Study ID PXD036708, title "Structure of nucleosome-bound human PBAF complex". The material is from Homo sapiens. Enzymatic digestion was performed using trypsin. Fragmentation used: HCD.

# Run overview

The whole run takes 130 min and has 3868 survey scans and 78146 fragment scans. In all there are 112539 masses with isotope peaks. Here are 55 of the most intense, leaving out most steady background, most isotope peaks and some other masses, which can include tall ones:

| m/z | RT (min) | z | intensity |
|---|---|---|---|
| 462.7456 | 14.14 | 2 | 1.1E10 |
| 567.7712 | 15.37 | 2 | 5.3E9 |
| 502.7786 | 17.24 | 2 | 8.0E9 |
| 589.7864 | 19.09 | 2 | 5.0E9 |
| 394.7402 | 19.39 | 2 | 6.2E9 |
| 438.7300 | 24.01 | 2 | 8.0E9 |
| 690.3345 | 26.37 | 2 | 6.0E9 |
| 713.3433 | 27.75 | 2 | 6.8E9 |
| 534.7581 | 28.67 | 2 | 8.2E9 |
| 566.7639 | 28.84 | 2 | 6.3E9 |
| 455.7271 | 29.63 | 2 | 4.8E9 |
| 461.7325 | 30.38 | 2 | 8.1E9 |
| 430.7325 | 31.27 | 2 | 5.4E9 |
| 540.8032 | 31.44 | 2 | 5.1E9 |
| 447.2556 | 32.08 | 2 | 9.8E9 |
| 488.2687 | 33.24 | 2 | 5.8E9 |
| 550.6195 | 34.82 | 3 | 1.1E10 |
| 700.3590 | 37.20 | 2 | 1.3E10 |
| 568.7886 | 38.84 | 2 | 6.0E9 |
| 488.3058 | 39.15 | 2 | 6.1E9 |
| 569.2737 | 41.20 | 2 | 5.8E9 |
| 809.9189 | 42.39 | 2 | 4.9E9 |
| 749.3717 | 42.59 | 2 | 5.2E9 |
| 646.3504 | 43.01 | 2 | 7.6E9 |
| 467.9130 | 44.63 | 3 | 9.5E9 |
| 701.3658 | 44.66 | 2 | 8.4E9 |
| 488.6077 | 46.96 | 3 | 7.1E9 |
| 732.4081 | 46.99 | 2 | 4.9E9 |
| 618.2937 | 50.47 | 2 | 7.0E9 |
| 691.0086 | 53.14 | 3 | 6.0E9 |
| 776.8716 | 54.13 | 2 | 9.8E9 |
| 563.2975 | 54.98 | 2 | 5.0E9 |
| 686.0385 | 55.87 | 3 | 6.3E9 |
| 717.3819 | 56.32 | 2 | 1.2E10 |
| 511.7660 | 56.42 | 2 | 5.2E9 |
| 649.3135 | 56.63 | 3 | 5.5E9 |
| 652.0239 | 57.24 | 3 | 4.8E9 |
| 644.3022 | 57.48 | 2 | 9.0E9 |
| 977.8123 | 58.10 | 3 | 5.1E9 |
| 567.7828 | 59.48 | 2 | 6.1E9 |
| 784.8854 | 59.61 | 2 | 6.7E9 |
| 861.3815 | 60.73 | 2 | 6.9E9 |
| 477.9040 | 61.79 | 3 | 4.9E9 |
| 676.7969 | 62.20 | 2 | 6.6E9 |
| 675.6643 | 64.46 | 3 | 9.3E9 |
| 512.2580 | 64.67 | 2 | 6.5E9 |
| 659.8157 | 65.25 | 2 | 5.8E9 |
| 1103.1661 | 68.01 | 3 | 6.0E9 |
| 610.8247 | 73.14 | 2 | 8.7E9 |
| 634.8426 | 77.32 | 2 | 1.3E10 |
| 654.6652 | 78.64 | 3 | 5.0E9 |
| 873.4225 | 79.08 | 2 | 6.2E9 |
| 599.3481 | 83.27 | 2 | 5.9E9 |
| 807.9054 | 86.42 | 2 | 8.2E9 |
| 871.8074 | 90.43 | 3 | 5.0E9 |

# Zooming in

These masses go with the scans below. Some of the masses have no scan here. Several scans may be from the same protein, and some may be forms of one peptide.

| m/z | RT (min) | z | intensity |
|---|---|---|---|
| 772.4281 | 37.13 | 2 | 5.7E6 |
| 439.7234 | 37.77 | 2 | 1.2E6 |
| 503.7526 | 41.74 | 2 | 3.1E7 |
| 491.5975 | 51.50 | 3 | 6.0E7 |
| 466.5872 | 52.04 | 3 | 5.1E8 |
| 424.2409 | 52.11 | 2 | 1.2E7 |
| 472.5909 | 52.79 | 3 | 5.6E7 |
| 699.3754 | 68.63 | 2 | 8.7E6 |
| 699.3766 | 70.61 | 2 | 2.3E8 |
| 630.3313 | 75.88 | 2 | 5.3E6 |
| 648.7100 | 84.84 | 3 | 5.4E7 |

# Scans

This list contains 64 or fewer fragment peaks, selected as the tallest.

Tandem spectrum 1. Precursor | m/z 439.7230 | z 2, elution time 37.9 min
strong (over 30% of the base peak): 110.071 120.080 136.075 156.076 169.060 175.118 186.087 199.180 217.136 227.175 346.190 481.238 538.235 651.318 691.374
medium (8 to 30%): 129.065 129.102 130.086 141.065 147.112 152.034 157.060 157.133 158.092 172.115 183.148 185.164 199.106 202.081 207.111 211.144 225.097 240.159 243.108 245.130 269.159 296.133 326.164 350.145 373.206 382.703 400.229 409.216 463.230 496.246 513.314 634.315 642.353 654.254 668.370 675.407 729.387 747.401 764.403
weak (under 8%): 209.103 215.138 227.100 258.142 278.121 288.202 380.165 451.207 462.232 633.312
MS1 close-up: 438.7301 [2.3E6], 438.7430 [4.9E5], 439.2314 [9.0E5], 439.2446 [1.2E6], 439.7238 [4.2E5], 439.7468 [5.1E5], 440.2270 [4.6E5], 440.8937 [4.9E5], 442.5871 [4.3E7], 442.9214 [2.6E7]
Proposed peptides:
1. MLNFPEK | 55%
2. anything else | 45%
From: SWI/SNF complex subunit SMARCC1 (SMARCC1, Q92922), if the peptide is right
Interpreted peaks:
  120.080 Imm-F
  129.102 y1-H2O+
  130.086 y1-NH3+
  147.112 y1+
  217.136 a2+
  245.130 b2+
  258.142 y2-H2O+
  373.206 y3+
  634.315 y5+
  729.387 y6-H2O+
  747.401 y6+

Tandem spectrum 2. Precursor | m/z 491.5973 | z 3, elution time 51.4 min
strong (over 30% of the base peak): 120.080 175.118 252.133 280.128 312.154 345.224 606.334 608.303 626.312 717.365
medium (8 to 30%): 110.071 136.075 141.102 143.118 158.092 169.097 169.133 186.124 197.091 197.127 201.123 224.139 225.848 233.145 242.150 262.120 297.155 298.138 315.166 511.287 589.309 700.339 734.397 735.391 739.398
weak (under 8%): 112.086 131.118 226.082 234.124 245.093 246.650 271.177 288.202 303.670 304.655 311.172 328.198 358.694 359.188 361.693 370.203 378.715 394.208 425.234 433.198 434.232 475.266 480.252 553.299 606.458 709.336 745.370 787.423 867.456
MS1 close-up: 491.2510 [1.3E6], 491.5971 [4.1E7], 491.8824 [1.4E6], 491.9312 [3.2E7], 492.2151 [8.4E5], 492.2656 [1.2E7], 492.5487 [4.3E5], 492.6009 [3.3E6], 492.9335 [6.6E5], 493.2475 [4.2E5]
Proposed peptides:
1. [+57.0215]-EKPVDLQNFGLR | 50%
2. EK[+57.0215]PVDLQNFGLR | 20%
3. anything else | 30%
From: SWI/SNF complex subunit SMARCC1 (SMARCC1, Q92922), if the peptide is right
Interpreted peaks, assuming the first:
  112.086 Imm-R-NH3
  120.080 Imm-F
  158.092 y1-NH3+
  169.133 internal PV-CO
  175.118 y1+
  197.127 internal PV
  234.124 internal NF-CO
  242.150 internal LQ
  246.650 y4++
  262.120 internal NF
  271.177 y2-NH3+
  288.202 y2+
  297.155 b2-H2O+
  298.138 b2-NH3+
  303.670 y5++
  304.655 b5-H2O++
  312.154 internal PVD
  315.166 b2+
  328.198 y3-NH3+
  345.224 y3+
  359.188 y6-NH3++
  361.693 b6-NH3++
  370.203 b6++
  394.208 b3-H2O+
  434.232 b7++
  475.266 y4-NH3+
  511.287 b4+
  553.299 internal PVDLQ
  589.309 y5-NH3+
  606.334 y5+
  608.303 b5-H2O+
  626.312 b5+
  717.365 y6-NH3+
  734.397 y6+
  739.398 b6+
  867.456 b7+

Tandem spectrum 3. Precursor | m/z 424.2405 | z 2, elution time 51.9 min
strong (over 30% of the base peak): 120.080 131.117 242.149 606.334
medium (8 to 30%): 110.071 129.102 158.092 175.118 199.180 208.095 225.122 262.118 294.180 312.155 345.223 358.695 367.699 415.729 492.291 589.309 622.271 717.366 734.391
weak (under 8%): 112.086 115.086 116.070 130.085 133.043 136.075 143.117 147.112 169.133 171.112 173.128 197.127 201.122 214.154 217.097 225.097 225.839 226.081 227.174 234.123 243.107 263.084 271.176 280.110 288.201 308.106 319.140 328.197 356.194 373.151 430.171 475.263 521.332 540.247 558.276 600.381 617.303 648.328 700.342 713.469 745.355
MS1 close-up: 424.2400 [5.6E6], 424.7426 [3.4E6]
Proposed peptides:
1. LQNFGLR | 99%
From: SWI/SNF complex subunit SMARCC1 (SMARCC1, Q92922)
Interpreted peaks:
  112.086 Imm-R-NH3
  120.080 Imm-F
  143.117 internal GL-CO
  158.092 y1-NH3+
  171.112 internal GL
  175.118 y1+
  214.154 a2+
  225.122 b2-NH3+
  234.123 internal NF-CO
  242.149 b2+
  243.107 internal QN
  262.118 internal NF
  271.176 y2-NH3+
  288.201 y2+
  319.140 internal NFG
  328.197 a3+
  345.223 y3+
  356.194 b3+
  367.699 y6++
  415.729 precursor-NH3++
  475.263 y4-NH3+
  492.291 y4+
  589.309 y5-NH3+
  606.334 y5+
  717.366 y6-NH3+
  734.391 y6+

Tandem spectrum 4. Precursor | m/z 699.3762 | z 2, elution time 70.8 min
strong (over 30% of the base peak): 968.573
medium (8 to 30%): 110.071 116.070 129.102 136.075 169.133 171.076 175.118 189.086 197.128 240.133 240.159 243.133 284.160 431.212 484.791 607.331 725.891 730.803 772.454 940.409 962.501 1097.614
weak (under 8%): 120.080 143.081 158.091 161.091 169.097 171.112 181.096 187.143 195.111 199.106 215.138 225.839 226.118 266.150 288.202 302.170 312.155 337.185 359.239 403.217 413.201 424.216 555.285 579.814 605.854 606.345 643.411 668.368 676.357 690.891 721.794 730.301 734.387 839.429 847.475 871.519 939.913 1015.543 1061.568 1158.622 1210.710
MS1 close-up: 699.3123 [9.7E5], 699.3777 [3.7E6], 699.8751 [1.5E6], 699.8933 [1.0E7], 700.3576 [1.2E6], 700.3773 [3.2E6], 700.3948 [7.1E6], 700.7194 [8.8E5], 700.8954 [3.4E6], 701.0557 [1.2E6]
Compared with scan 3, this peptide measures about 550.27 Da heavier. Recurring here: scan 3's y1+, y2+ and y6+.
Proposed peptides:
1. [-18.0106]-EKPVDLQNFGLR | 70%
2. anything else | 30%
From: SWI/SNF complex subunit SMARCC1 (SMARCC1, Q92922), if the peptide is right
Interpreted peaks:
  120.080 Imm-F
  158.091 y1-NH3+
  175.118 y1+
  240.133 b2+
  288.202 y2+
  337.185 b3+
  579.814 y10++
  734.387 y6+
  847.475 y7+
  962.501 y8+
  1061.568 y9+
  1158.622 y10+

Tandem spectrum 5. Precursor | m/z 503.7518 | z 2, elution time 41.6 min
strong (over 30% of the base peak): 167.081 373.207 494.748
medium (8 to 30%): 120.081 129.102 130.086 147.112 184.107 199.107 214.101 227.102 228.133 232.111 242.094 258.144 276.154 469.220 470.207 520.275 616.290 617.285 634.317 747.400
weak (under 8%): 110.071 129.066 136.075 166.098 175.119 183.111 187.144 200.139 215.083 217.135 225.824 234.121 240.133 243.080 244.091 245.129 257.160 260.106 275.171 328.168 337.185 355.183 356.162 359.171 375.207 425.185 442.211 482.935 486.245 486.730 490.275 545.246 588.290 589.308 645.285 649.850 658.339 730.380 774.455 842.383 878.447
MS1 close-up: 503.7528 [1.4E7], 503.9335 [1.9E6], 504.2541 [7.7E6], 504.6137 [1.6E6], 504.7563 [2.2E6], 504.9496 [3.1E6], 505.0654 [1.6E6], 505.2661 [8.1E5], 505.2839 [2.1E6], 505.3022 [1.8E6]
Proposed peptides:
1. QMLNFPEK | 99%
From: SWI/SNF complex subunit SMARCC1 (SMARCC1, Q92922)
Interpreted peaks:
  120.081 Imm-F
  129.102 y1-H2O+
  130.086 y1-NH3+
  147.112 y1+
  199.107 internal PE-CO
  200.139 internal LN-CO
  217.135 internal ML-CO
  227.102 internal PE
  228.133 internal LN
  232.111 a2+
  242.094 b2-H2O+
  243.080 b2-NH3+
  245.129 internal ML
  258.144 y2-H2O+
  260.106 b2+
  276.154 y2+
  355.183 b3-H2O+
  356.162 b3-NH3+
  359.171 internal MLN
  373.207 y3+
  469.220 b4-H2O+
  470.207 b4-NH3+
  494.748 precursor-H2O++
  520.275 y4+
  616.290 b5-H2O+
  634.317 y5+
  730.380 y6-NH3+
  747.400 y6+
  842.383 b7-H2O+
  878.447 y7+

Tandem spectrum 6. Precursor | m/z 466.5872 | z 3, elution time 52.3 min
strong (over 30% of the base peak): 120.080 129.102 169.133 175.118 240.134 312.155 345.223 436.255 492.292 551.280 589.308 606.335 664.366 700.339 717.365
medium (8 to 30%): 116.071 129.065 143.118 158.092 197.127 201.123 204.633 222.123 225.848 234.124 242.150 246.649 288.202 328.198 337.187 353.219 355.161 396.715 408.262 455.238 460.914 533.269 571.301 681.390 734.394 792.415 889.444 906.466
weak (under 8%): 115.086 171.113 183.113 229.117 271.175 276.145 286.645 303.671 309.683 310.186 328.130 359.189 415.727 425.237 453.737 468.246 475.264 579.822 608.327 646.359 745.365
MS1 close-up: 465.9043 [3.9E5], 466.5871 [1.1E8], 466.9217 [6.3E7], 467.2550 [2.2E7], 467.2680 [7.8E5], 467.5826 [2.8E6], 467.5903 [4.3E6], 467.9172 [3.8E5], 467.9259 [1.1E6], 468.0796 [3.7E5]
Against scan 3, this peptide measures about 550.27 Da heavier. Recurring here: scan 3's y1+, y2+, y3+, y4+, y5+ and y6+. Moved by the same mass: that scan's b3+ to 906.466 (b8+ here).
Proposed peptides:
1. [-18.0106]-EKPVDLQNFGLR | 70%
2. anything else | 30%
From: SWI/SNF complex subunit SMARCC1 (SMARCC1, Q92922), if the peptide is right
Interpreted peaks:
  120.080 Imm-F
  143.118 internal GL-CO
  158.092 y1-NH3+
  169.133 internal PV-CO
  171.113 internal GL
  175.118 y1+
  197.127 internal PV
  201.123 internal DL-CO
  222.123 b2-H2O+
  229.117 internal DL
  240.134 b2+
  242.150 internal LQ
  246.649 y4++
  271.175 y2-NH3+
  276.145 b5++
  288.202 y2+
  303.671 y5++
  312.155 internal PVD
  328.198 y3-NH3+
  337.187 b3+
  345.223 y3+
  359.189 y6-NH3++
  396.715 b7++
  408.262 a4+
  415.727 y7-NH3++
  425.237 internal PVDL
  436.255 b4+
  453.737 b8++
  460.914 precursor-NH3+++
  475.264 y4-NH3+
  492.292 y4+
  533.269 b5-H2O+
  551.280 b5+
  571.301 y10-NH3++
  579.822 y10++
  589.308 y5-NH3+
  606.335 y5+
  646.359 b6-H2O+
  664.366 b6+
  717.365 y6-NH3+
  734.394 y6+
  889.444 b8-NH3+
  906.466 b8+

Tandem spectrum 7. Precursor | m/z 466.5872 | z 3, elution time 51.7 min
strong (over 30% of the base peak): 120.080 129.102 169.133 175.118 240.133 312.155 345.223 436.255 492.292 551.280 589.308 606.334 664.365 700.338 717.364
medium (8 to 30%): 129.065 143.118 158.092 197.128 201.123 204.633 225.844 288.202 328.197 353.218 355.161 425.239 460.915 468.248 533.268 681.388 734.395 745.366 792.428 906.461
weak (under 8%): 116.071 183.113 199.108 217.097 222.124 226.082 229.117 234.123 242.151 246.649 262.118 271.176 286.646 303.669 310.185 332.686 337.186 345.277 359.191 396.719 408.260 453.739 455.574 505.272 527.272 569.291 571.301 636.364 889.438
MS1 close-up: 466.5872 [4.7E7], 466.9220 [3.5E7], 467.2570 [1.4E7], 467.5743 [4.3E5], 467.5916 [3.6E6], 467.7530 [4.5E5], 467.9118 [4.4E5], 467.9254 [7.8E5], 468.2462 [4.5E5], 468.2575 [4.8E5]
Relative to scan 3, the neutral mass is about 550.27 Da heavier. Recurring here: scan 3's y1+, y2+, y3+, y4+, y5+ and y6+. Moved by the same mass: scan 3's b2+ to 792.428 (b7+ here), b3+ to 906.461 (b8+ here).
Proposed peptides:
1. [-18.0106]-EKPVDLQNFGLR | 70%
2. anything else | 30%
From: SWI/SNF complex subunit SMARCC1 (SMARCC1, Q92922), if the peptide is right
Interpreted peaks:
  120.080 Imm-F
  158.092 y1-NH3+
  169.133 internal PV-CO
  175.118 y1+
  197.128 internal PV
  201.123 internal DL-CO
  222.124 b2-H2O+
  229.117 internal DL
  234.123 internal NF-CO
  240.133 b2+
  242.151 internal LQ
  246.649 y4++
  262.118 internal NF
  271.176 y2-NH3+
  288.202 y2+
  303.669 y5++
  312.155 internal PVD
  328.197 y3-NH3+
  332.686 b6++
  337.186 b3+
  345.223 y3+
  359.191 y6-NH3++
  396.719 b7++
  408.260 a4+
  425.239 internal PVDL
  436.255 b4+
  453.739 b8++
  460.915 precursor-NH3+++
  492.292 y4+
  527.272 b9++
  533.268 b5-H2O+
  551.280 b5+
  571.301 y10-NH3++
  589.308 y5-NH3+
  606.334 y5+
  664.365 b6+
  717.364 y6-NH3+
  734.395 y6+
  792.428 b7+
  889.438 b8-NH3+
  906.461 b8+

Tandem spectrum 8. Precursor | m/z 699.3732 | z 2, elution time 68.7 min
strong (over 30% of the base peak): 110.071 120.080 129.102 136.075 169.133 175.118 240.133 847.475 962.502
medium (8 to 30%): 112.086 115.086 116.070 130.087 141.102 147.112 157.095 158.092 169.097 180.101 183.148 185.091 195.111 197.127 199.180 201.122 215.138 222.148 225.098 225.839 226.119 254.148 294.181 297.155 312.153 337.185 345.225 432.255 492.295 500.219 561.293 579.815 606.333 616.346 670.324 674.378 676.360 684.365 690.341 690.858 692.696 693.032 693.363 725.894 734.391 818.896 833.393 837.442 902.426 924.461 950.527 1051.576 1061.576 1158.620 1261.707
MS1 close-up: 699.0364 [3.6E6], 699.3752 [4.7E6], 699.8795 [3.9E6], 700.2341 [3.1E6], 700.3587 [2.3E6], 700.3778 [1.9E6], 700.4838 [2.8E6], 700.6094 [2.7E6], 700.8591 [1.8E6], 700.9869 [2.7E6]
Proposed peptides:
1. [-18.0106]-EKPVDLQNFGLR | 35%
2. anything else | 65%
From: SWI/SNF complex subunit SMARCC1 (SMARCC1, Q92922), if the peptide is right
Interpreted peaks:
  112.086 Imm-R-NH3
  120.080 Imm-F
  158.092 y1-NH3+
  175.118 y1+
  240.133 b2+
  312.153 internal PVD
  337.185 b3+
  345.225 y3+
  492.295 y4+
  579.815 y10++
  606.333 y5+
  734.391 y6+
  847.475 y7+
  962.502 y8+
  1061.576 y9+
  1158.620 y10+

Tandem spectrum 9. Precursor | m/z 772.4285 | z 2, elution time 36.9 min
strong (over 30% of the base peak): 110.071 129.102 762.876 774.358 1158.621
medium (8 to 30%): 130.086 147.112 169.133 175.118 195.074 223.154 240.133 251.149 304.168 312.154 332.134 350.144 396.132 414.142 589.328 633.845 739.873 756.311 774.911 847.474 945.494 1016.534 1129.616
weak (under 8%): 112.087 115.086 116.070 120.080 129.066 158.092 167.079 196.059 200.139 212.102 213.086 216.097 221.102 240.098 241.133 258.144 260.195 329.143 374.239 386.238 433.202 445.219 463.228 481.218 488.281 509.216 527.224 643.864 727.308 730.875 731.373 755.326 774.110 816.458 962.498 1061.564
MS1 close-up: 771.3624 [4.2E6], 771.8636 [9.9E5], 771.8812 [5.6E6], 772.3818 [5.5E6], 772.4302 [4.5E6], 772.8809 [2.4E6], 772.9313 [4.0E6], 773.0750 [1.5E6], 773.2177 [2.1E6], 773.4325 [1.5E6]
Proposed peptides:
1. KEKPVDLQNFGLR | 99%
From: SWI/SNF complex subunit SMARCC1 (SMARCC1, Q92922)
Interpreted peaks:
  112.087 Imm-R-NH3
  120.080 Imm-F
  158.092 y1-NH3+
  175.118 y1+
  240.133 b2-H2O+
  258.144 b2+
  386.238 b3+
  643.864 y11++
  847.474 y7+
  962.498 y8+
  1061.564 y9+
  1158.621 y10+

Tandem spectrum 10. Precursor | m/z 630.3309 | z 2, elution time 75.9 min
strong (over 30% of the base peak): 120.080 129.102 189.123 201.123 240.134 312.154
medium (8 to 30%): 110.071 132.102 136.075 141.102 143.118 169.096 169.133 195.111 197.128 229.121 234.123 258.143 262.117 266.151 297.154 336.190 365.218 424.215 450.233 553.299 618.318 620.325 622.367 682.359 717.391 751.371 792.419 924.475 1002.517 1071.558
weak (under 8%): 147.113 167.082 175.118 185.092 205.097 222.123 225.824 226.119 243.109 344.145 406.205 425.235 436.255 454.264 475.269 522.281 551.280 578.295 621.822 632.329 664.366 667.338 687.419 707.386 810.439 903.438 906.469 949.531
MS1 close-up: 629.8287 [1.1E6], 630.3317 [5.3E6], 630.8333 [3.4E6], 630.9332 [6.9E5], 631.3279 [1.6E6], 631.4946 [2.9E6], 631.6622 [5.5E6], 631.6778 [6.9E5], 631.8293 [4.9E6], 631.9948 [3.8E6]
Proposed peptides:
1. EKPVDLQNFGL | 99%
From: SWI/SNF complex subunit SMARCC1 (SMARCC1, Q92922)
Interpreted peaks:
  120.080 Imm-F
  132.102 y1+
  189.123 y2+
  240.134 b2-H2O+
  258.143 b2+
  312.154 internal PVD
  336.190 y3+
  425.235 internal PVDL
  436.255 b4-H2O+
  450.233 y4+
  454.264 b4+
  551.280 b5-H2O+
  553.299 internal PVDLQ
  578.295 y5+
  621.822 precursor-NH3++
  664.366 b6-H2O+
  667.338 internal PVDLQN
  792.419 b7-H2O+
  810.439 b7+
  906.469 b8-H2O+
  924.475 b8+
  1002.517 y9+
  1071.558 b9+

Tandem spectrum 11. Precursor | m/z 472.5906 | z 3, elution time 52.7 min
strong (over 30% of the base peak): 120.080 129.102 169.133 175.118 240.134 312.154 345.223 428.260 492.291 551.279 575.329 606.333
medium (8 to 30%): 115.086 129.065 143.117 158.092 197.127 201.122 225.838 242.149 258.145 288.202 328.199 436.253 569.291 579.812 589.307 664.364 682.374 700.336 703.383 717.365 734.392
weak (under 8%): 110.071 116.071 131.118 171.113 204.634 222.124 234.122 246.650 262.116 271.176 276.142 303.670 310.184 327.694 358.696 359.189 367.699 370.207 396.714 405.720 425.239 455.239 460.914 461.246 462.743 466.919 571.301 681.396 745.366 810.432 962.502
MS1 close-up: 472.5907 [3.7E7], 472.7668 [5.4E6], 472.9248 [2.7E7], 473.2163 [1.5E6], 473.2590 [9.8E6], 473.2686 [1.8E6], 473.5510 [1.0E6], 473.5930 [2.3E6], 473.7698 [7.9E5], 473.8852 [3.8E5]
Relative to scan 9, the neutral mass is about 128.09 Da lighter. Recurring here: that scan's y1+ and y8+. Shifted by that mass, divided by the ion's charge: that scan's b3+ to 258.145 (b2+ here), y11++ to 579.812 (y10++ here).
Proposed peptides:
1. EKPVDLQNFGLR | 99%
From: SWI/SNF complex subunit SMARCC1 (SMARCC1, Q92922)
Interpreted peaks:
  120.080 Imm-F
  143.117 internal GL-CO
  158.092 y1-NH3+
  169.133 internal PV-CO
  171.113 internal GL
  175.118 y1+
  197.127 internal PV
  234.122 internal NF-CO
  240.134 b2-H2O+
  242.149 internal LQ
  246.650 y4++
  258.145 b2+
  262.116 internal NF
  271.176 y2-NH3+
  276.142 b5-H2O++
  288.202 y2+
  303.670 y5++
  312.154 internal PVD
  328.199 y3-NH3+
  345.223 y3+
  359.189 y6-NH3++
  367.699 y6++
  396.714 b7-H2O++
  405.720 b7++
  425.239 internal PVDL
  436.253 b4-H2O+
  462.743 b8++
  466.919 precursor-NH3+++
  492.291 y4+
  551.279 b5-H2O+
  569.291 b5+
  571.301 y10-NH3++
  579.812 y10++
  589.307 y5-NH3+
  606.333 y5+
  664.364 b6-H2O+
  682.374 b6+
  717.365 y6-NH3+
  734.392 y6+
  810.432 b7+
  962.502 y8+

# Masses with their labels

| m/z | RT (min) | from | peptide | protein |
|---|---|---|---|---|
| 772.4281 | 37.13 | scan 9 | KEKPVDLQNFGLR | SMARCC1 |
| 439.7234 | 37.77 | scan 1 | MLNFPEK (uncertain) | SMARCC1, if the peptide is right |
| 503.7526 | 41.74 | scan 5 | QMLNFPEK | SMARCC1 |
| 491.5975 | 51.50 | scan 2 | [+57.0215]-EKPVDLQNFGLR (uncertain) | SMARCC1, if the peptide is right |
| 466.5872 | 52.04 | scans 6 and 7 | [-18.0106]-EKPVDLQNFGLR (uncertain) | SMARCC1, if the peptide is right |
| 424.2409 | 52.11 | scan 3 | LQNFGLR | SMARCC1 |
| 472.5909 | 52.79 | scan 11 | EKPVDLQNFGLR | SMARCC1 |
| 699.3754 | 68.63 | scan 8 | [-18.0106]-EKPVDLQNFGLR (only a guess) | SMARCC1, if the peptide is right |
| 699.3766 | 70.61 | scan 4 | [-18.0106]-EKPVDLQNFGLR (uncertain) | SMARCC1, if the peptide is right |
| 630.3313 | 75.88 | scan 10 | EKPVDLQNFGL | SMARCC1 |
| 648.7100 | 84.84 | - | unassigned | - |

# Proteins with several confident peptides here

- Scans 3, 5, 9, 10 and 11: 5 peptides of SWI/SNF complex subunit SMARCC1 (SMARCC1, Q92922). These scans cover residues 581-588 and 590-602 of its 1105 residues. Scans 1, 2, 4, 6, 7 and 8 may belong here too.